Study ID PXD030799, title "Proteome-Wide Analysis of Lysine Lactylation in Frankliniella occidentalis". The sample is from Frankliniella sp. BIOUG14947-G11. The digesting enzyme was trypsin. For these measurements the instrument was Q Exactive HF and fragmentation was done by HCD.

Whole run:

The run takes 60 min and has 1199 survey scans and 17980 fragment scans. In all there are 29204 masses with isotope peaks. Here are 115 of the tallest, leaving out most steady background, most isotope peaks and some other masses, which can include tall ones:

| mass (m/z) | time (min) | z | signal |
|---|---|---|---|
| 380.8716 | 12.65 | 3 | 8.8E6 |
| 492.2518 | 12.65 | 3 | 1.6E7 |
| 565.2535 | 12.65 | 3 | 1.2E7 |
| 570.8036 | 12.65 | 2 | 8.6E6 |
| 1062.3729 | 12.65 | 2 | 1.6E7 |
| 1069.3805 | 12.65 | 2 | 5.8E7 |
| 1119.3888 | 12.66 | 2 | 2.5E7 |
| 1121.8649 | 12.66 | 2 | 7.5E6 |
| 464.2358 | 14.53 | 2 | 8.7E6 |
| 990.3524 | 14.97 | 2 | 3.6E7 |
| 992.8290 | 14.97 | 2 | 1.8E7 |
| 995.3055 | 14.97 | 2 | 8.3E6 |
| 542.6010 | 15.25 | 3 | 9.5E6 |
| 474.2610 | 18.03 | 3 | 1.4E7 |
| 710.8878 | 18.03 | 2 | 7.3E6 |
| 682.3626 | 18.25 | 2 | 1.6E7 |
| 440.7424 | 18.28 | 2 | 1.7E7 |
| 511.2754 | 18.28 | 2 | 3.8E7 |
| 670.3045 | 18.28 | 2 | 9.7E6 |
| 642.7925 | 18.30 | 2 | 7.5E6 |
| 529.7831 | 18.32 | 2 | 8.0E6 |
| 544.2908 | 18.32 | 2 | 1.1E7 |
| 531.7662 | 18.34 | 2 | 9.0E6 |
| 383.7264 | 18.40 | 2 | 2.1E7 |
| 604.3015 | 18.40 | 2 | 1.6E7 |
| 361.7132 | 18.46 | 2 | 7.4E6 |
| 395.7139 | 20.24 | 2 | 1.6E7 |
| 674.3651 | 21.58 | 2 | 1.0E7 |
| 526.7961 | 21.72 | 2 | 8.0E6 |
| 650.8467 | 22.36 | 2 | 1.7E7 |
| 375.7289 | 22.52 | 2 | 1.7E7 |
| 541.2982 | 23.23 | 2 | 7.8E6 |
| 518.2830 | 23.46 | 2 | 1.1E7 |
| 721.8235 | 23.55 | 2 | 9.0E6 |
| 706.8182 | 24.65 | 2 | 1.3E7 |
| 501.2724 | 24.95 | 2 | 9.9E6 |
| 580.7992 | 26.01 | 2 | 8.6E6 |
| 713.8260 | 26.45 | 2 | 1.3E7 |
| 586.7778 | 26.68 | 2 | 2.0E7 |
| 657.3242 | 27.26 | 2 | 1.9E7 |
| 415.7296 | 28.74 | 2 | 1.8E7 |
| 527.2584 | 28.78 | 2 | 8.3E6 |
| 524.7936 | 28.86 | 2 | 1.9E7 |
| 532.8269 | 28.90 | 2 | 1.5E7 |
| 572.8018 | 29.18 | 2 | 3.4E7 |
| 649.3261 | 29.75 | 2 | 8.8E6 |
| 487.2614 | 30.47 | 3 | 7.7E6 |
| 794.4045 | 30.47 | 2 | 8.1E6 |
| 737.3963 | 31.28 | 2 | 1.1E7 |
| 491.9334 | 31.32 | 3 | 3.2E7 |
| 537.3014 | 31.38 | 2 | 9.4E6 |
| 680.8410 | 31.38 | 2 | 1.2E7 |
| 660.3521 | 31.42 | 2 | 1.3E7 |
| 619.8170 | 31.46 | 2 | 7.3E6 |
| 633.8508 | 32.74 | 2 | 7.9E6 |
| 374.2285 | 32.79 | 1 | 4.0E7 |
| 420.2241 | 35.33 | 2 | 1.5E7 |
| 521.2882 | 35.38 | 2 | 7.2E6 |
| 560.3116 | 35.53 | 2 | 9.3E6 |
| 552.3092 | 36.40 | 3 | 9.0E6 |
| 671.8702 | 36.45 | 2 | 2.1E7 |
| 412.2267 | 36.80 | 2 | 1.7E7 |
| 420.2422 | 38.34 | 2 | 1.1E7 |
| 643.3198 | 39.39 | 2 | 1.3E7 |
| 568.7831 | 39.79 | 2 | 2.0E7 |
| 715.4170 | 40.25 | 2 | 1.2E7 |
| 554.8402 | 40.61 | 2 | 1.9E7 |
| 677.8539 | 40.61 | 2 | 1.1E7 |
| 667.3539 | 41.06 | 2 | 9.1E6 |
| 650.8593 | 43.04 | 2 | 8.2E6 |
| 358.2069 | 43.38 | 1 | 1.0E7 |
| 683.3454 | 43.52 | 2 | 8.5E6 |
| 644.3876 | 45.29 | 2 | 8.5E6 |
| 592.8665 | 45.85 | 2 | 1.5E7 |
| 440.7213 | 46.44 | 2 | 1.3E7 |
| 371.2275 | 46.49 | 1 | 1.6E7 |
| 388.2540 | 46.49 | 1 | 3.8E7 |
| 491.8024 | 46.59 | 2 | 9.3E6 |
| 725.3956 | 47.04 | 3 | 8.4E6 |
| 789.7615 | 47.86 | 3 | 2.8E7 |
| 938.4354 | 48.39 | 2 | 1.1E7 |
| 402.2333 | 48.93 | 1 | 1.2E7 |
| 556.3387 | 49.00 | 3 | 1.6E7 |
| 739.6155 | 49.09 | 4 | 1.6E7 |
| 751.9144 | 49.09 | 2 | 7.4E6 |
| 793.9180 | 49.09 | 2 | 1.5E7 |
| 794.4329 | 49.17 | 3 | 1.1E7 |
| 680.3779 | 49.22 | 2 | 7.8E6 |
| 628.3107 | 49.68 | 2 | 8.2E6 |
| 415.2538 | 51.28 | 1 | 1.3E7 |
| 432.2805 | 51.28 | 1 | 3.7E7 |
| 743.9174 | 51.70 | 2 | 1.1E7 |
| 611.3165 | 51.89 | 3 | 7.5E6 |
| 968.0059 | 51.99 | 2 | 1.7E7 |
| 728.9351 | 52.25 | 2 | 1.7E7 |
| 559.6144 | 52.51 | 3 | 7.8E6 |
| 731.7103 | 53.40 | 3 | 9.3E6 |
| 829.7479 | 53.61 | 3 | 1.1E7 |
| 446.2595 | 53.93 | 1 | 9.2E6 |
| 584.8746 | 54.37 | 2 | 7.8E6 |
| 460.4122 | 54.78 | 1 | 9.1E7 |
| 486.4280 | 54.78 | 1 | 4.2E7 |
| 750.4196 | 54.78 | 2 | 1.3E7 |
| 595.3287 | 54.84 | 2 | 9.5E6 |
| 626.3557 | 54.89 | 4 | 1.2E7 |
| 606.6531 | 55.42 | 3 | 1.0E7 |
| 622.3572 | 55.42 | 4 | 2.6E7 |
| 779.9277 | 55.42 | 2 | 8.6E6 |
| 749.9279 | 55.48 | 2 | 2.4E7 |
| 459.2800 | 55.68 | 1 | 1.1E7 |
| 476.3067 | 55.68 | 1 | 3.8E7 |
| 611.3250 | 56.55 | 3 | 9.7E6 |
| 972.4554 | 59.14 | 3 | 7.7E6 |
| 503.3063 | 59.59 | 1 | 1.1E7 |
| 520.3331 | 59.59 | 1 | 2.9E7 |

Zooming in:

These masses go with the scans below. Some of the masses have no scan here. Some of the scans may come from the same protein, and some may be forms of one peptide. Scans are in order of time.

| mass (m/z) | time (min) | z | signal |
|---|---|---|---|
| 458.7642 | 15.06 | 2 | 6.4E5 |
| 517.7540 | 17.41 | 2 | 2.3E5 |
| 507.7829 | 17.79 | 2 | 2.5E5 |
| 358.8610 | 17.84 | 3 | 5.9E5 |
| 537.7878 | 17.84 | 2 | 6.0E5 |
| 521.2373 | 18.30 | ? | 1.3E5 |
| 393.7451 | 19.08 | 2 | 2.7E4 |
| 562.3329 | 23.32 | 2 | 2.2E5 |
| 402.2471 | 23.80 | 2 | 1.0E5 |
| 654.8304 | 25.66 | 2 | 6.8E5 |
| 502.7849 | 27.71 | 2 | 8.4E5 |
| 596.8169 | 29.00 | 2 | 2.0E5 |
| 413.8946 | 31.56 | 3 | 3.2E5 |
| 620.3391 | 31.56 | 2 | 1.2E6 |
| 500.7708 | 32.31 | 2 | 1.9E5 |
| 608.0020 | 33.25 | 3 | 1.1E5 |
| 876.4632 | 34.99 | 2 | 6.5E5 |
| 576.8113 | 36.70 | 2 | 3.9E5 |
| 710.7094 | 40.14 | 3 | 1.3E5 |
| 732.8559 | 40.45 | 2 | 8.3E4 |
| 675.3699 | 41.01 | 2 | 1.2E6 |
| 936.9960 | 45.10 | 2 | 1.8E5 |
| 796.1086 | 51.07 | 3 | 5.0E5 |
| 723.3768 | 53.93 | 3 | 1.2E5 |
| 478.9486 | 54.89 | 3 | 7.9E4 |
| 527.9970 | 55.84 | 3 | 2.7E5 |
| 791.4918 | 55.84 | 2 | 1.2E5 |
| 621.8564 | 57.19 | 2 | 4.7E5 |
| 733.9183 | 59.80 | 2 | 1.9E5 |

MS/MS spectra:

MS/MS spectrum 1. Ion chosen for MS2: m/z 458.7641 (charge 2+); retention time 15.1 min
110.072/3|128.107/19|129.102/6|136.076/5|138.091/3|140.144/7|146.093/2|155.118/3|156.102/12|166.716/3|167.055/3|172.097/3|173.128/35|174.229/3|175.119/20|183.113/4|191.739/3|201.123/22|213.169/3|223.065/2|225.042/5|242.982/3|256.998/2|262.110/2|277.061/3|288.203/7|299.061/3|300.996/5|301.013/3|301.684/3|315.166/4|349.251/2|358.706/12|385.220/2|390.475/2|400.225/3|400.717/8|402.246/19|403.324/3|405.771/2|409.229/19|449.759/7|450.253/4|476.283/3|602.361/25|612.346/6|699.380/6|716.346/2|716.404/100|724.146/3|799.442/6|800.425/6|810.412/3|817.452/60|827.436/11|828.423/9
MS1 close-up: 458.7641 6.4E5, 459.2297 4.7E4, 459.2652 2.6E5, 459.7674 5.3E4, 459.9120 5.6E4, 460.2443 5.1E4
Peptide candidates:
1. VTNK(+72.02)NIR - 0.90
Assigned peaks: {"716.404": "y5", "817.452": "y6", "173.128": "a2", "602.361": "y4", "201.123": "b2", "175.119": "y1", "409.229": "y6++", "402.246": "y3", "358.706": "y5++", "400.717": "y6-NH3++", "288.203": "y2", "449.759": "p-H2O++", "799.442": "y6-H2O", "800.425": "y6-NH3", "699.380": "y5-NH3", "315.166": "b3", "183.113": "b2-H2O", "450.253": "p-NH3++", "400.225": "y6-H2O++", "301.684": "y4++", "385.220": "y3-NH3"}

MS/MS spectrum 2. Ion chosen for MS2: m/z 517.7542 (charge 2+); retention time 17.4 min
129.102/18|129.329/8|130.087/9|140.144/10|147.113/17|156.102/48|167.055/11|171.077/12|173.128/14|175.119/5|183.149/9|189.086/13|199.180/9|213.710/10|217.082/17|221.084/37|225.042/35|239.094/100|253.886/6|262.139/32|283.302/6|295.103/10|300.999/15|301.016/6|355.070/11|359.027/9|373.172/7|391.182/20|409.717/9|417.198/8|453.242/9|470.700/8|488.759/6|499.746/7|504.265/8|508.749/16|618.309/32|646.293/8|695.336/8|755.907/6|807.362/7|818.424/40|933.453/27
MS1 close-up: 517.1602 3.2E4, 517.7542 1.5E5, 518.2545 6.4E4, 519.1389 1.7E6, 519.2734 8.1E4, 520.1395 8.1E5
Peptide candidates:
1. TDK(+72.02)NLEDK - 0.90
Assigned peaks: {"818.424": "y6", "618.309": "y5", "262.139": "y2", "933.453": "y7", "391.182": "y3", "129.102": "y1-H2O", "147.113": "y1", "217.082": "b2", "508.749": "p-H2O++", "189.086": "a2", "409.717": "y6++", "130.087": "y1-NH3", "417.198": "b3", "504.265": "y4", "373.172": "y3-H2O"}

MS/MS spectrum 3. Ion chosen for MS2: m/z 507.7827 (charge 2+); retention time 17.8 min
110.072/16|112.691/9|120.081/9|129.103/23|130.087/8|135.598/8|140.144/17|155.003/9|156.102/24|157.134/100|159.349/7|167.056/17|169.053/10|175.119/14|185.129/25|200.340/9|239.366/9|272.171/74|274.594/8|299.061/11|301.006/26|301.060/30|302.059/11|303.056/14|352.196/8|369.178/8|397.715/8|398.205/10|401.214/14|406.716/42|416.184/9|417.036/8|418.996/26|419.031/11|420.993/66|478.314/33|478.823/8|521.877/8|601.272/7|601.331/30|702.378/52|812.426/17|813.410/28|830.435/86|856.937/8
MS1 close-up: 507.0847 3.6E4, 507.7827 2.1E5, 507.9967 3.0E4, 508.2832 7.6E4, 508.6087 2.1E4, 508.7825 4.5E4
Peptide candidates:
1. AIQTK(+72.02)EPR - 0.90
Assigned peaks: {"157.134": "a2", "830.435": "y6", "272.171": "y2", "702.378": "y5", "406.716": "y6-H2O++", "601.331": "y4", "813.410": "y6-NH3", "185.129": "b2", "812.426": "y6-H2O", "175.119": "y1", "401.214": "y3"}

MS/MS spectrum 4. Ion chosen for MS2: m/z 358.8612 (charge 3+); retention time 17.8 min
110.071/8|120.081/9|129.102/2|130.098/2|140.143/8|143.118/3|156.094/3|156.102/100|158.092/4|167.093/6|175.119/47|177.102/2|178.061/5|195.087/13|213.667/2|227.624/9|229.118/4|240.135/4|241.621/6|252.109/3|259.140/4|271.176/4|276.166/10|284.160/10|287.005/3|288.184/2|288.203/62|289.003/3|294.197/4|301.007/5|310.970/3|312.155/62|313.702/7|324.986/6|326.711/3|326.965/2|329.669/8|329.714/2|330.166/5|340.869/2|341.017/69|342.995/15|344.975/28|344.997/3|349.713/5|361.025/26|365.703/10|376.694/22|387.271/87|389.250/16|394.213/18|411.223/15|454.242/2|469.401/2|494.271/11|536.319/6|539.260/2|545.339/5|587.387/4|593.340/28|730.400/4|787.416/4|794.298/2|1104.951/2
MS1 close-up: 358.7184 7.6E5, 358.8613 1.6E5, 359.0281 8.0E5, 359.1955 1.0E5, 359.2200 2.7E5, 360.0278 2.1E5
Peptide candidates:
1. SK(+72.02)GHGFITR - 0.90
Assigned peaks: {"175.119": "y1", "593.340": "y5", "394.213": "y7++", "389.250": "y3", "494.271": "y8++", "276.166": "y2", "365.703": "y6++", "120.081": "immonium F", "110.071": "immonium H", "241.621": "b4++", "536.319": "y4", "158.092": "y1-NH3", "787.416": "y7", "259.140": "y2-NH3", "730.400": "y6", "252.109": "internal GHG", "539.260": "b5"}

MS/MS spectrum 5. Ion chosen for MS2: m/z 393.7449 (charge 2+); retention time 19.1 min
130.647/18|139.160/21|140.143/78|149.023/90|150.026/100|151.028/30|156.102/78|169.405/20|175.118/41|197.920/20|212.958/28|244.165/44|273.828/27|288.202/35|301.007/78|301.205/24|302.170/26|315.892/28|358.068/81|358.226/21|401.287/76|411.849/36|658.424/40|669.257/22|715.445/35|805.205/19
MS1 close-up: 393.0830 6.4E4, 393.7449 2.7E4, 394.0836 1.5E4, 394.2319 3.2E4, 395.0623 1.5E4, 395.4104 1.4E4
Peptide candidates:
1. AGGTVLLR - 0.60
2. AGGK(+72.02)IIR - 0.25
Assigned peaks for the first candidate: {"401.287": "y3", "175.118": "y1", "658.424": "y6", "715.445": "y7", "288.202": "y2", "301.205": "y5++", "358.226": "y7++"}

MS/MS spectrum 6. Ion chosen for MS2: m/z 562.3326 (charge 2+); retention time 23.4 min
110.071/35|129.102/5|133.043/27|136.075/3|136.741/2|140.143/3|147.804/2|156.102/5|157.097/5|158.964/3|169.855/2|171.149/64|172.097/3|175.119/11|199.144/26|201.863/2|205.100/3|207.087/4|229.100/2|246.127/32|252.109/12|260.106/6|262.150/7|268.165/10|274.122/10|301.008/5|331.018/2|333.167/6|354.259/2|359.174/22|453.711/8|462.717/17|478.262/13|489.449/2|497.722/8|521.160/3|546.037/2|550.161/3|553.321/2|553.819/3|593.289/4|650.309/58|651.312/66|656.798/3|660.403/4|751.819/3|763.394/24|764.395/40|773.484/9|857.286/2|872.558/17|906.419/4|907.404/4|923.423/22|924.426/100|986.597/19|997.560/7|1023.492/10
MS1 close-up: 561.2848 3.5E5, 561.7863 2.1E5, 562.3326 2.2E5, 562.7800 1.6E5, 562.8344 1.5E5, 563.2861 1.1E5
Peptide candidates:
1. HNVIK(+72.02)TAIR - 0.75
Assigned peaks: {"110.071": "immonium H", "986.597": "y8", "872.558": "y7", "252.109": "b2", "175.119": "y1", "773.484": "y6", "333.167": "b3-H2O", "660.403": "y5", "553.819": "p-NH3++", "553.321": "p-H2O++"}

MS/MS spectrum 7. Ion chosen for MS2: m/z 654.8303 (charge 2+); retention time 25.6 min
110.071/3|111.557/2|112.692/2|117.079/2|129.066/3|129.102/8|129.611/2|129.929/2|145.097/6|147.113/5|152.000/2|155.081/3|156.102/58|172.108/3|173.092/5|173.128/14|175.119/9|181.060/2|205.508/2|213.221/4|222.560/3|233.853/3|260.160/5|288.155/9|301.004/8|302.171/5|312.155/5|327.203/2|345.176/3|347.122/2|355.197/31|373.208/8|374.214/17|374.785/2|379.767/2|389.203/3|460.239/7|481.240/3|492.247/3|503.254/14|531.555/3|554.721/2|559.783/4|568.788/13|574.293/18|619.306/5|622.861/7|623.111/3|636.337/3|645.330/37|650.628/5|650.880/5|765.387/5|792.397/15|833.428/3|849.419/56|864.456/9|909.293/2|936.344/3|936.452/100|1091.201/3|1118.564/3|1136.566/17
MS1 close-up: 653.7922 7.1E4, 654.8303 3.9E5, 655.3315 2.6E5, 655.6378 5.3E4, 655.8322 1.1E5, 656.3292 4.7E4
Peptide candidates:
1. ATK(+72.02)SGFAAEAQR - 0.90
Assigned peaks: {"936.452": "y9", "849.419": "y8", "645.330": "y6", "355.197": "b3-H2O", "574.293": "y5", "1136.566": "y10", "374.214": "y3", "792.397": "y7", "503.254": "y4", "568.788": "y10++", "175.119": "y1", "288.155": "internal K(+72.02)S", "373.208": "b3", "460.239": "b4", "145.097": "a2", "302.171": "internal TK(+72.02)", "173.092": "b2", "260.160": "internal K(+72.02)S-CO", "619.306": "y11++", "559.783": "y10-H2O++", "389.203": "internal TK(+72.02)S", "155.081": "b2-H2O", "1118.564": "y10-H2O", "492.247": "internal K(+72.02)SGF", "345.176": "internal K(+72.02)SG"}

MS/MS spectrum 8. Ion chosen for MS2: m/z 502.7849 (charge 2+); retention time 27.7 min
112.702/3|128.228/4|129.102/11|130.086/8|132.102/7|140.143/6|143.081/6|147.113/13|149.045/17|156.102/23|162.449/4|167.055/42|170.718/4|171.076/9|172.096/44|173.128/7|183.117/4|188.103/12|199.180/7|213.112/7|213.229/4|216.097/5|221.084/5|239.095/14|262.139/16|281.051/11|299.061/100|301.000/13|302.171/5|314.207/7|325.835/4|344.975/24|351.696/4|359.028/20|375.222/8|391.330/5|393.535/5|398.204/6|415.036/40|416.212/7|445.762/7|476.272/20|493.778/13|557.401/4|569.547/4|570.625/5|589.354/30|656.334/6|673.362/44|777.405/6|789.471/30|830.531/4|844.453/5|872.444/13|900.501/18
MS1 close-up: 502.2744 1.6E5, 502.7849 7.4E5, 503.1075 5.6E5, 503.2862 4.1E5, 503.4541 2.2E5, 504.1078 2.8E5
Peptide candidates:
1. NTK(+72.02)ITLDK - 0.90
Assigned peaks: {"589.354": "y5", "789.471": "y6", "476.272": "y4", "262.139": "y2", "147.113": "y1", "493.778": "p-H2O++", "188.103": "a2", "129.102": "y1-H2O", "130.086": "y1-NH3", "375.222": "y3", "416.212": "b3", "445.762": "y7++", "398.204": "b3-H2O", "216.097": "b2"}

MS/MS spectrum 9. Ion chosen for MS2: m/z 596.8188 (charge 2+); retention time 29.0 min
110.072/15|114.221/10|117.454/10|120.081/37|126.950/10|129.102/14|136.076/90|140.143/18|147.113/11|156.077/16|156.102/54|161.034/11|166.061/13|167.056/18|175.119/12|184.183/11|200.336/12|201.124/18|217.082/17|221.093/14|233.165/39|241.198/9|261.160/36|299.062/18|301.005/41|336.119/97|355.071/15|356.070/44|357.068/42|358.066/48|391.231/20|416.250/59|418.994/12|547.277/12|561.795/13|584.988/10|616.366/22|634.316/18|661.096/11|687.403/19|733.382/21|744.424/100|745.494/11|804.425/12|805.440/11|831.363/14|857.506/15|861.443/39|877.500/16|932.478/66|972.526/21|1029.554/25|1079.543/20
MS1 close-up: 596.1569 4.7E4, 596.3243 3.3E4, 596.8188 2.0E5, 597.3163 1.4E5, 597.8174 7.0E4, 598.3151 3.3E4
Peptide candidates:
1. YGDLGAK(+72.02)PTAK - 0.90
Assigned peaks: {"744.424": "y7", "336.119": "b3", "136.076": "immonium Y", "416.250": "y4", "1029.554": "y10", "616.366": "y5", "972.526": "y9", "687.403": "y6", "201.124": "y2-NH3", "857.506": "y8", "129.102": "y1-H2O", "221.093": "b2", "147.113": "y1"}

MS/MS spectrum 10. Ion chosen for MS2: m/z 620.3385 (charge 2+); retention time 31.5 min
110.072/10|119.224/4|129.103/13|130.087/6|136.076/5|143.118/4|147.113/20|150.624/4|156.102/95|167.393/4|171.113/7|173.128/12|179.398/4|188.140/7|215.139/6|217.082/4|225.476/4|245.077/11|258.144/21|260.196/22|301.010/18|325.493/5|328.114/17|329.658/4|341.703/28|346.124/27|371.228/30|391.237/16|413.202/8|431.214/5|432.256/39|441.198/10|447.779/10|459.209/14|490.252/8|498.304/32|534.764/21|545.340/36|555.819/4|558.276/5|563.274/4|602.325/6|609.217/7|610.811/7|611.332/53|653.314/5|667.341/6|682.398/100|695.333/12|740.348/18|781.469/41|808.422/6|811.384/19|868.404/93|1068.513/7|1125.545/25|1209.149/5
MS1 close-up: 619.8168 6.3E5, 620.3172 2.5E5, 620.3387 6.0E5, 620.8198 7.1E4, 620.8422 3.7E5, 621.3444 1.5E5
Peptide candidates:
1. EDTLVHIGK(+72.02)R - 0.90
Assigned peaks: {"682.398": "y5", "611.332": "p-H2O++", "781.469": "y6", "432.256": "y3", "545.340": "y4", "498.304": "y8++", "371.228": "internal IGK(+72.02)", "341.703": "y5++", "346.124": "b3", "258.144": "internal GK(+72.02)", "328.114": "b3-H2O", "391.237": "y6++", "459.209": "b4", "695.333": "b6", "245.077": "b2", "110.072": "immonium H", "441.198": "b4-H2O", "447.779": "y7++", "171.113": "internal IG", "808.422": "b7", "667.341": "a6", "215.139": "internal TL", "558.276": "b5", "431.214": "a4", "217.082": "a2", "143.118": "internal IG-CO", "555.819": "y9++"}

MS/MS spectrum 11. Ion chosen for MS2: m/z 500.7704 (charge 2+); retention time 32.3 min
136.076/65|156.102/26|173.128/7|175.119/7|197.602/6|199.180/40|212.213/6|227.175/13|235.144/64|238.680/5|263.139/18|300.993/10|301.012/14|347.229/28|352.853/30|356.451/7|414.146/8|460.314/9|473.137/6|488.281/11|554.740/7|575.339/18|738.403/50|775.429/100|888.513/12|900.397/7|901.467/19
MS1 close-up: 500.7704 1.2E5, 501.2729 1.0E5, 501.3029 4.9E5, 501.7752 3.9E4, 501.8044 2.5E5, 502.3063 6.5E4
Peptide candidates:
1. VYYDIK(+72.02)K - 0.85
Assigned peaks: {"136.076": "immonium Y", "235.144": "a2", "738.403": "y5", "347.229": "y2", "901.467": "y6", "263.139": "b2", "575.339": "y4", "460.314": "y3"}

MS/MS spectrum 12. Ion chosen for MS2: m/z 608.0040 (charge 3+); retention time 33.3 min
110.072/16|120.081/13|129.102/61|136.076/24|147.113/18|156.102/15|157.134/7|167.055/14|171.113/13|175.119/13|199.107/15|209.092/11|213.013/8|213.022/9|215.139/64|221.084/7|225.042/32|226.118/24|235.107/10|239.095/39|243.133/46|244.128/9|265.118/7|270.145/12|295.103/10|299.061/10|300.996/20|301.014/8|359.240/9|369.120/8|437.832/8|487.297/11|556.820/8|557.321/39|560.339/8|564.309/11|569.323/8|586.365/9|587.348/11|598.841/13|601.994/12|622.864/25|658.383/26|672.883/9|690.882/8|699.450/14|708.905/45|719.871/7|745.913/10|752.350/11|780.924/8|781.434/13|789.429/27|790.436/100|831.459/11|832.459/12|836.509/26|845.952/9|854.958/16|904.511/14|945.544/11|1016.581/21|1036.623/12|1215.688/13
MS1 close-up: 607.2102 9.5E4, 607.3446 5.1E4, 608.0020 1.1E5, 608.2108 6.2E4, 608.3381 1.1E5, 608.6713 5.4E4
Peptide candidates:
1. LEYTAAHK(+72.02)HLVQALR - 0.90
Assigned peaks: {"790.436": "y13++", "215.139": "a2", "243.133": "b2", "708.905": "y12++", "658.383": "y11++", "836.509": "y7", "622.864": "y10++", "226.118": "internal TAA-H2O", "136.076": "immonium Y", "854.958": "y14++", "110.072": "immonium H", "699.450": "y6", "175.119": "y1", "781.434": "y13-H2O++", "1036.623": "y8", "601.994": "p-H2O+++", "587.348": "y9++", "487.297": "y4", "586.365": "y5", "244.128": "internal TAA", "359.240": "y3", "845.952": "y14-H2O++", "265.118": "internal YT"}

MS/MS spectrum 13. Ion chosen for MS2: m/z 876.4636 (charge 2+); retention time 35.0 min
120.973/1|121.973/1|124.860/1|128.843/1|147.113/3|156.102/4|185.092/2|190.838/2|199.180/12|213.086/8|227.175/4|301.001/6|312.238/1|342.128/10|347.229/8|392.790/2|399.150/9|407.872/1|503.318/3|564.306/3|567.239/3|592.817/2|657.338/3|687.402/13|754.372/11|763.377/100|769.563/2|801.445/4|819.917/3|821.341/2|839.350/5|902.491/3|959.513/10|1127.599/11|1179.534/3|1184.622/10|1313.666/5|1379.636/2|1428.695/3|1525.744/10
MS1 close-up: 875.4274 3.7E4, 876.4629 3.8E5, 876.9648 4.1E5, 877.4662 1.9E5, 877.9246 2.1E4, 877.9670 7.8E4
Peptide candidates:
1. IIPDEGPAGTNPSGVK(+72.02)K - 0.90
Assigned peaks: {"763.377": "y15++", "687.402": "y6", "199.180": "a2", "754.372": "y15-H2O++", "1127.599": "y11", "1525.744": "y15", "1184.622": "y12", "342.128": "internal PDE", "959.513": "y9", "399.150": "internal PDEG", "347.229": "y2", "213.086": "internal PD", "1313.666": "y13", "227.175": "b2", "801.445": "y7", "902.491": "y8", "567.239": "internal PDEGPA", "147.113": "y1", "564.306": "y11++", "657.338": "y13++", "1428.695": "y14", "819.917": "y16++", "503.318": "y4", "592.817": "y12++", "185.092": "internal PS"}

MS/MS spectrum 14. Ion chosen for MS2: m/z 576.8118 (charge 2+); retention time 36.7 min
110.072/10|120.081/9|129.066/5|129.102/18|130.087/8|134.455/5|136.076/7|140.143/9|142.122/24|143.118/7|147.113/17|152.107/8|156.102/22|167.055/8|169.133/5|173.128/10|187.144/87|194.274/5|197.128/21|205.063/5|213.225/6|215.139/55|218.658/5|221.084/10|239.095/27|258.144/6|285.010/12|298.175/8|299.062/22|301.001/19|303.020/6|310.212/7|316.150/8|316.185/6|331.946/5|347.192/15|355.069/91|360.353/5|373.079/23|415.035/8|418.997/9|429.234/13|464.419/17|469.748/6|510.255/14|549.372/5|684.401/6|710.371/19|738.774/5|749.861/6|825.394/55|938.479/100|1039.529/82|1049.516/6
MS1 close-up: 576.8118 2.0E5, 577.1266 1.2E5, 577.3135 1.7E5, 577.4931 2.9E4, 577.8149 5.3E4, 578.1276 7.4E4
Peptide candidates:
1. ITLDK(+72.02)YAEK - 0.90
Assigned peaks: {"938.479": "y7", "187.144": "a2", "1039.529": "y8", "825.394": "y6", "215.139": "b2", "197.128": "b2-H2O", "710.371": "y5", "129.102": "y1-H2O", "147.113": "y1", "347.192": "y3", "510.255": "y4", "429.234": "internal LDK(+72.02)", "130.087": "y1-NH3", "316.150": "internal DK(+72.02)", "136.076": "immonium Y", "310.212": "b3-H2O", "469.748": "y7++", "258.144": "y2-H2O"}

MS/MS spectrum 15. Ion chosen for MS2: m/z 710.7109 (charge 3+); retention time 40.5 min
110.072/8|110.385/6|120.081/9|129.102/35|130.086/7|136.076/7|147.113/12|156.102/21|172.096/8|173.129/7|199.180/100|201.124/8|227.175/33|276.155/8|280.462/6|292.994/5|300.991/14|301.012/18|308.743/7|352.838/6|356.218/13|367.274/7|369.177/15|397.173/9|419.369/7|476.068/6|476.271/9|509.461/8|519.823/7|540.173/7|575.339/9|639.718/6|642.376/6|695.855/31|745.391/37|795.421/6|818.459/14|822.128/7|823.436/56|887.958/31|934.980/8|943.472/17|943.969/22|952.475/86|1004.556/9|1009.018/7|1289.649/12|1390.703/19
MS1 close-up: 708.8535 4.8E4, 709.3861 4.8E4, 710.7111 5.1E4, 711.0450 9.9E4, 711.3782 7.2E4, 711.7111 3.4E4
Peptide candidates:
1. LIEEGVVTNEEVKDVK(+72.02)EK - 0.90
Assigned peaks: {"199.180": "a2", "952.475": "y16++", "823.436": "y14++", "745.391": "y12++", "129.102": "y1-H2O", "227.175": "b2", "695.855": "y11++", "887.958": "y15++", "943.969": "y16-NH3++", "1390.703": "y11", "943.472": "y16-H2O++", "818.459": "y6", "356.218": "b3", "1289.649": "y10", "147.113": "y1", "476.271": "y3", "575.339": "y4", "276.155": "y2", "201.124": "internal VT", "130.086": "y1-NH3", "1009.018": "y17++", "173.129": "internal VT-CO"}

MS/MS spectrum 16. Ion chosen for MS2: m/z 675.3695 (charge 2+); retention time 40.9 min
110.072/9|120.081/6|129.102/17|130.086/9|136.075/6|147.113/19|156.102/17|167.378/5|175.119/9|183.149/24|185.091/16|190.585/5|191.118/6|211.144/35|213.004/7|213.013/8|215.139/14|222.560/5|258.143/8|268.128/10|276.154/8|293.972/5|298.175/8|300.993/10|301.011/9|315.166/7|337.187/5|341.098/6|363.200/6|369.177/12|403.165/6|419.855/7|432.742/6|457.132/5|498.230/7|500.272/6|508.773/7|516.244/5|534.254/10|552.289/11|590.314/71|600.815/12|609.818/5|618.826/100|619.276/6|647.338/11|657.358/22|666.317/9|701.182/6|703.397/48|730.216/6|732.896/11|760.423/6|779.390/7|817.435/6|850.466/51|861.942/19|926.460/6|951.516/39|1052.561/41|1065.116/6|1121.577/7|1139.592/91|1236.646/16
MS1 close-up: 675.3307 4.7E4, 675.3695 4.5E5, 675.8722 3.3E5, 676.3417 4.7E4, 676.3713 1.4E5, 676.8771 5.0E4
Peptide candidates:
1. LPSTTFIGGK(+72.02)EK - 0.90
Assigned peaks: {"618.826": "y11++", "1139.592": "y10", "590.314": "y5", "850.466": "y7", "703.397": "y6", "1052.561": "y9", "951.516": "y8", "211.144": "b2", "183.149": "a2", "147.113": "y1", "129.102": "y1-H2O", "1236.646": "y11", "185.091": "internal PS", "647.338": "b6", "534.254": "internal PSTTF", "130.086": "y1-NH3", "298.175": "b3", "276.154": "y2", "258.143": "y2-H2O", "1121.577": "y10-H2O", "315.166": "internal GGK(+72.02)", "500.272": "b5", "760.423": "b7", "120.081": "immonium F", "609.818": "y11-H2O++"}

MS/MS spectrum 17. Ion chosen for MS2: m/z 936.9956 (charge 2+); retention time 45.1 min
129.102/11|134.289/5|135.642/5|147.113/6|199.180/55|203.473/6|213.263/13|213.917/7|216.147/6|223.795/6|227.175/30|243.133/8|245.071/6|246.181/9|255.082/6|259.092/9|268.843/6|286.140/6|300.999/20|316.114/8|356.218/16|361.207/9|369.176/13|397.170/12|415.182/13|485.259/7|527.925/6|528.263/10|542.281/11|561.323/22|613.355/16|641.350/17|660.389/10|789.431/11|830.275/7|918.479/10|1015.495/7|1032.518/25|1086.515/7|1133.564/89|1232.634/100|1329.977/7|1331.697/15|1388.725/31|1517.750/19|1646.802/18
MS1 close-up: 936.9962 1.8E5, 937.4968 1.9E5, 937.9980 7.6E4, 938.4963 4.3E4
Compared with scan 15, this peptide measures about 257.13 Da lighter. The peaks in common include that scan's b2, b3 and y1. Moved by the same mass: that scan's y6 to 561.323 (y4 here), y10 to 1032.518 (y8 here), y11 to 1133.564 (y9 here).
Peptide candidates:
1. LIEEGVVTNEEVK(+72.02)DVK - 0.90
Assigned peaks: {"1232.634": "y10", "1133.564": "y9", "199.180": "a2", "1388.725": "y12", "227.175": "b2", "1032.518": "y8", "561.323": "y4", "1517.750": "y13", "1646.802": "y14", "641.350": "b6", "356.218": "b3", "613.355": "a6", "1331.697": "y11", "415.182": "internal EEGV", "789.431": "y6", "542.281": "b5", "129.102": "y1-H2O", "918.479": "y7", "660.389": "y5", "259.092": "internal EE", "361.207": "y3", "246.181": "y2", "243.133": "internal IE", "316.114": "internal EEG", "485.259": "b4", "1015.495": "y8-NH3", "286.140": "internal EGV", "147.113": "y1"}

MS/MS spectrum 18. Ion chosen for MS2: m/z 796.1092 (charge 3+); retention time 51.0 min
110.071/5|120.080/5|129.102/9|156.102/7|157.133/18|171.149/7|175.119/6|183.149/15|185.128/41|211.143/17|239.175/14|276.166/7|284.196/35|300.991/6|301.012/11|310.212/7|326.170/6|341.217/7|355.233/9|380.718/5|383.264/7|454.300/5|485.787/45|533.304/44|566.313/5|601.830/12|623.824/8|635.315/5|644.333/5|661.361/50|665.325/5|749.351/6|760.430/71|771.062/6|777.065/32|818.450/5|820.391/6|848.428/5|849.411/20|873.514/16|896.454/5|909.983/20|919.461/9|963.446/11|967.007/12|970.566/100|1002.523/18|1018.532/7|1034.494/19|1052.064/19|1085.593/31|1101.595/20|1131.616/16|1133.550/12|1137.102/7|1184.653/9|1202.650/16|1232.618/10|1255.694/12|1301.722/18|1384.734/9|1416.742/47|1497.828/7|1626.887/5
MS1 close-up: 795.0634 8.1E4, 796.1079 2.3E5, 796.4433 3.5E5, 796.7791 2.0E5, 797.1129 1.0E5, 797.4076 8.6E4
Peptide candidates:
1. LAVVANPSHLEAVDPIVQGK(+72.02)TR - 0.90
Assigned peaks: {"970.566": "y8", "760.430": "y6", "661.361": "y5", "1416.742": "b14", "485.787": "y8++", "533.304": "y4", "185.128": "b2", "284.196": "b3", "1085.593": "y9", "909.983": "y16++", "1101.595": "y20++", "1052.064": "y19++", "157.133": "a2", "1002.523": "y18++", "1301.722": "b13", "211.143": "internal PI", "1131.616": "b11", "873.514": "y7", "1202.650": "b12", "183.149": "internal PI-CO", "1255.694": "y11", "601.830": "b12++", "967.007": "y17++", "1184.653": "y10", "1384.734": "y12", "341.217": "internal IVQ", "276.166": "y2", "383.264": "b4", "1137.102": "y21++", "1497.828": "y13", "310.212": "internal PIV", "326.170": "internal DPI", "175.119": "y1", "380.718": "y6++", "635.315": "internal PSHLEA", "566.313": "b11++", "1626.887": "b16", "110.071": "immonium H", "644.333": "y5-NH3", "454.300": "b5"}

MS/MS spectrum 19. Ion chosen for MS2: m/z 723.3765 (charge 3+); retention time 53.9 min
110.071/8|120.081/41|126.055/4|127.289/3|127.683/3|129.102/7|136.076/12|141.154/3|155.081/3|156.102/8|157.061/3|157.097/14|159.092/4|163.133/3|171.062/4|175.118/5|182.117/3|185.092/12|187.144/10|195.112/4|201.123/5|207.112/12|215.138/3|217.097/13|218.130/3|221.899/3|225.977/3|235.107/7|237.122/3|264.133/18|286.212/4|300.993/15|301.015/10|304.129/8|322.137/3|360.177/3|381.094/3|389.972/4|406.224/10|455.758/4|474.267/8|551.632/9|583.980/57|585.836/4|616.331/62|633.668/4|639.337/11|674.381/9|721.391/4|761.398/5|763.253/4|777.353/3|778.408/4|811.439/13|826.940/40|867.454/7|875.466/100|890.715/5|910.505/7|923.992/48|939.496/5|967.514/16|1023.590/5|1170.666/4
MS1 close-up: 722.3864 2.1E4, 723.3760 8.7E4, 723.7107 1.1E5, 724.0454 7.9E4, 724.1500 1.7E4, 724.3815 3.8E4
Peptide candidates:
1. FSSPPPNAAEFLVHK(+72.02)GIER - 0.45
2. FSSPPPNAAEFIVHK(+72.02)GIER - 0.45
Assigned peaks for the first candidate: {"875.466": "y15++", "616.331": "y16+++", "923.992": "y16++", "120.081": "immonium F", "826.940": "y14++", "967.514": "y17++", "157.097": "internal SP-CO", "811.439": "y6", "217.097": "b2-H2O", "207.112": "a2", "185.092": "internal SP", "406.224": "y6++", "674.381": "y5", "304.129": "b3-H2O", "110.071": "immonium H", "474.267": "y4", "910.505": "y7", "235.107": "b2", "1023.590": "y8", "175.118": "y1", "585.836": "y9++", "1170.666": "y9", "721.391": "y12++", "455.758": "y7++", "778.408": "y13++", "195.112": "internal PP", "322.137": "b3"}

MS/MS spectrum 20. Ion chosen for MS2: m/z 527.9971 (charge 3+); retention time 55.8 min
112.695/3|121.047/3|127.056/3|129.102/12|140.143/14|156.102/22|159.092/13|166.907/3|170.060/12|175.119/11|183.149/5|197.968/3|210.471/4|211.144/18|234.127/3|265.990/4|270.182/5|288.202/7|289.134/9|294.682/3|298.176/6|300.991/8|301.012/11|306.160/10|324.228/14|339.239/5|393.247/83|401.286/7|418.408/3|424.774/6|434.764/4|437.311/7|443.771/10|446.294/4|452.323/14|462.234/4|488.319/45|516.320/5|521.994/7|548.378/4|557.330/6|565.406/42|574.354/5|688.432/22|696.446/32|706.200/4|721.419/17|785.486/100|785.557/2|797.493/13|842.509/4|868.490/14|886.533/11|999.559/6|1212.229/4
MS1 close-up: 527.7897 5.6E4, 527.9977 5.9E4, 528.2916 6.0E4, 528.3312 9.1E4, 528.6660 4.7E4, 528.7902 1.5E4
Peptide candidates:
1. KPLILMTPK(+72.02)SLLR - 0.90
Assigned peaks: {"785.486": "y6", "393.247": "y6++", "488.319": "y4", "565.406": "b5", "696.446": "b6", "688.432": "y5", "211.144": "internal PL", "324.228": "internal PLI", "452.323": "b4", "797.493": "b7", "175.119": "y1", "886.533": "y7", "443.771": "y7++", "288.202": "y2", "401.286": "y3", "521.994": "p-H2O+++", "437.311": "internal PLIL", "999.559": "y8-H2O", "298.176": "internal PK(+72.02)", "183.149": "internal PL-CO", "270.182": "internal PK(+72.02)-CO", "339.239": "b3", "548.378": "b5-NH3", "434.764": "y7-H2O++"}

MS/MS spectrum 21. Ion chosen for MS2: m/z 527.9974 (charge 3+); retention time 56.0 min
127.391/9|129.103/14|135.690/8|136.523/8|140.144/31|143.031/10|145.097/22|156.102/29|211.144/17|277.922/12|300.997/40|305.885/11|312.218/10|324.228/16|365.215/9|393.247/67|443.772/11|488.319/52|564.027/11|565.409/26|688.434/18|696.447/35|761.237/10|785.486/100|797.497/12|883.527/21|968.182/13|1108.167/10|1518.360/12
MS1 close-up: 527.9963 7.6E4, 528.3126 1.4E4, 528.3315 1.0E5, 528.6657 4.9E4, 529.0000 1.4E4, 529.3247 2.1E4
Peptide candidates:
1. KPLILMTPK(+72.02)SLLR - 0.40
Assigned peaks: {"785.486": "y6", "393.247": "y6++", "488.319": "y4", "696.447": "b6", "565.409": "b5", "688.434": "y5", "211.144": "internal PL", "324.228": "internal PLI", "797.497": "b7", "443.772": "y7++"}

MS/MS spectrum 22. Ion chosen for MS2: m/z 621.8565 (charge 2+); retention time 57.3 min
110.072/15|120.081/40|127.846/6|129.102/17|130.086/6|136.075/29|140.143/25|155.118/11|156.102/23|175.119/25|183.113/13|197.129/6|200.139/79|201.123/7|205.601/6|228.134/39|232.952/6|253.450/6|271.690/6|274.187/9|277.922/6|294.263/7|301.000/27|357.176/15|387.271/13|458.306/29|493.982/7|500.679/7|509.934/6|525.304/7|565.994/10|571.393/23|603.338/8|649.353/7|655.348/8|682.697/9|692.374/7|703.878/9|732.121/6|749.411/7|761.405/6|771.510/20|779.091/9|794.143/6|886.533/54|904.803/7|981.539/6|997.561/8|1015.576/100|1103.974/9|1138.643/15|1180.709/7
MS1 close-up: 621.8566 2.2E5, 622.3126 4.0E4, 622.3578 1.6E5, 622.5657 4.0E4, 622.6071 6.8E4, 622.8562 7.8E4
Peptide candidates:
1. NLEDK(+72.02)IALVR - 0.90
Assigned peaks: {"1015.576": "y8", "200.139": "a2", "886.533": "y7", "228.134": "b2", "458.306": "y4", "175.119": "y1", "571.393": "y5", "771.510": "y6", "357.176": "b3", "387.271": "y3", "274.187": "y2", "997.561": "y8-H2O"}

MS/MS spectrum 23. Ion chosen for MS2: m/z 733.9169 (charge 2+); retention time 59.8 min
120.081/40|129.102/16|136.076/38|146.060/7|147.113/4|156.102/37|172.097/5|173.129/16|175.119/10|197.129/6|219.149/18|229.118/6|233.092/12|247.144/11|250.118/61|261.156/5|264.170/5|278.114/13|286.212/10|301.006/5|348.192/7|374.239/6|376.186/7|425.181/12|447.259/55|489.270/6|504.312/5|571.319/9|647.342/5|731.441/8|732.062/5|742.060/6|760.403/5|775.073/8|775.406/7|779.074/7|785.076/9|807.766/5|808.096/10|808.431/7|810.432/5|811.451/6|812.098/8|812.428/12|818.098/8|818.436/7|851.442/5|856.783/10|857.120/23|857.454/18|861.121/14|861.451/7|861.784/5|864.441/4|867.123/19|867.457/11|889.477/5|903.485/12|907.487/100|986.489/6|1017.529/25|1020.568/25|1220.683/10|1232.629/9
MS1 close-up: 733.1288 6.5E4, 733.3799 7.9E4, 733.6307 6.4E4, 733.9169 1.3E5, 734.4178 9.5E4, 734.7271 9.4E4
Peptide candidates:
1. VFK(+72.02)LPSTTFIGGK - 0.90
Assigned peaks: {"907.487": "y9", "447.259": "b3", "120.081": "immonium F", "1020.568": "y10", "219.149": "a2", "129.102": "y1-H2O", "247.144": "b2", "1220.683": "y11", "374.239": "y4", "647.342": "internal PSTTFI", "889.477": "y9-H2O", "261.156": "y3", "810.432": "y8", "147.113": "y1"}

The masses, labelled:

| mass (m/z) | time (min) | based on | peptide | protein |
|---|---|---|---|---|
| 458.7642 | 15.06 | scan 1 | VTNK(+72.02)NIR | 2-oxoglutarate dehydrogenase complex component E1 (A0A6J1TRZ1) |
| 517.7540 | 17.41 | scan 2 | TDK(+72.02)NLEDK | 2-oxoglutarate dehydrogenase complex component E1 (A0A6J1TRZ1) |
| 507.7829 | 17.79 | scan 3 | AIQTK(+72.02)EPR | Probable 26S proteasome non-ATPase regulatory subunit 3 (A0A6J1S2H5) |
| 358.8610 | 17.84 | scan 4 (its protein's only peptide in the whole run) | SK(+72.02)GHGFITR | Cold shock domain-containing protein CG9705 (A0A6J1T9A1) (rests on one peptide) |
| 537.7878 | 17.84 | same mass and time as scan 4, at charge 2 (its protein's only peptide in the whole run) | SK(+72.02)GHGFITR | Cold shock domain-containing protein CG9705 (A0A6J1T9A1) (rests on one peptide) |
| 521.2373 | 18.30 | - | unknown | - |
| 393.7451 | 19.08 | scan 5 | AGGTVLLR (uncertain) | - |
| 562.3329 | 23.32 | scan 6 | HNVIK(+72.02)TAIR (uncertain) | Probable 26S proteasome non-ATPase regulatory subunit 3 (A0A6J1S2H5), if the peptide is right |
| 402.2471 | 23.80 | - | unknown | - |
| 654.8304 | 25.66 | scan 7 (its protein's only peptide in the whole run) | ATK(+72.02)SGFAAEAQR | Transgelin (A0A9C6XW01) (rests on one peptide) |
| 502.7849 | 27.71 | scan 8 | NTK(+72.02)ITLDK | 2-oxoglutarate dehydrogenase complex component E1 (A0A6J1TRZ1) |
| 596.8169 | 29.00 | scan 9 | YGDLGAK(+72.02)PTAK | NADH dehydrogenase [ubiquinone] 1 beta subcomplex subunit 10 (A0A6J1S995) |
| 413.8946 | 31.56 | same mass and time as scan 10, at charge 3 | EDTLVHIGK(+72.02)R | 2-oxoglutarate dehydrogenase complex component E1 (A0A6J1TRZ1) |
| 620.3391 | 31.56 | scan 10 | EDTLVHIGK(+72.02)R | 2-oxoglutarate dehydrogenase complex component E1 (A0A6J1TRZ1) |
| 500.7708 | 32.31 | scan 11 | VYYDIK(+72.02)K | 2-oxoglutarate dehydrogenase complex component E1 (A0A6J1TRZ1) |
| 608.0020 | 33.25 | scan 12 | LEYTAAHK(+72.02)HLVQALR | Probable 26S proteasome non-ATPase regulatory subunit 3 (A0A6J1S2H5) |
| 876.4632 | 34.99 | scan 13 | IIPDEGPAGTNPSGVK(+72.02)K | 2-oxoglutarate dehydrogenase complex component E1 (A0A6J1TRZ1) |
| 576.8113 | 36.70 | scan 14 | ITLDK(+72.02)YAEK | 2-oxoglutarate dehydrogenase complex component E1 (A0A6J1TRZ1) |
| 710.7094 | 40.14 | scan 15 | LIEEGVVTNEEVKDVK(+72.02)EK | 2-oxoglutarate dehydrogenase complex component E1 (A0A6J1TRZ1) |
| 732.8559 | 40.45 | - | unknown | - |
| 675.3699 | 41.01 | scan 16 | LPSTTFIGGK(+72.02)EK | 2-oxoglutarate dehydrogenase complex component E1 (A0A6J1TRZ1) |
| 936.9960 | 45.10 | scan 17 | LIEEGVVTNEEVK(+72.02)DVK | 2-oxoglutarate dehydrogenase complex component E1 (A0A6J1TRZ1) |
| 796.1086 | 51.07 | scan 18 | LAVVANPSHLEAVDPIVQGK(+72.02)TR | 2-oxoglutarate dehydrogenase complex component E1 (A0A6J1TRZ1) |
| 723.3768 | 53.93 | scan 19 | FSSPPPNAAEFLVHK(+72.02)GIER (I or L uncertain) | 2-oxoglutarate dehydrogenase complex component E1 (A0A6J1TRZ1) |
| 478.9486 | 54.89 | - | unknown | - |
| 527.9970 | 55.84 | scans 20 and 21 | KPLILMTPK(+72.02)SLLR | 2-oxoglutarate dehydrogenase complex component E1 (A0A6J1TRZ1) |
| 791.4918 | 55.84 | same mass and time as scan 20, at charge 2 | KPLILMTPK(+72.02)SLLR | 2-oxoglutarate dehydrogenase complex component E1 (A0A6J1TRZ1) |
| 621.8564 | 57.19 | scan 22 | NLEDK(+72.02)IALVR | 2-oxoglutarate dehydrogenase complex component E1 (A0A6J1TRZ1) |
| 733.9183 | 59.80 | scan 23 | VFK(+72.02)LPSTTFIGGK | 2-oxoglutarate dehydrogenase complex component E1 (A0A6J1TRZ1) |

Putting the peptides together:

- Scans 1, 2, 8, 10, 11, 13, 14, 15, 16, 17, 18, 19, 20, 22 and 23: 15 peptides of 2-oxoglutarate dehydrogenase complex component E1 (LOC113217677, A0A6J1TRZ1, Frankliniella occidentalis). These scans cover residues 195-209, 370-398, 541-570, 617-645, 859-871, 891-907, 915-921 and 924-936 of its 1083 residues. Scan 21 may belong here too.
- Scans 3 and 12: 2 peptides of Probable 26S proteasome non-ATPase regulatory subunit 3 (LOC113204036, A0A6J1S2H5, Frankliniella occidentalis). These scans cover residues 50-57 and 266-280 of its 500 residues. Scan 6 may belong here too.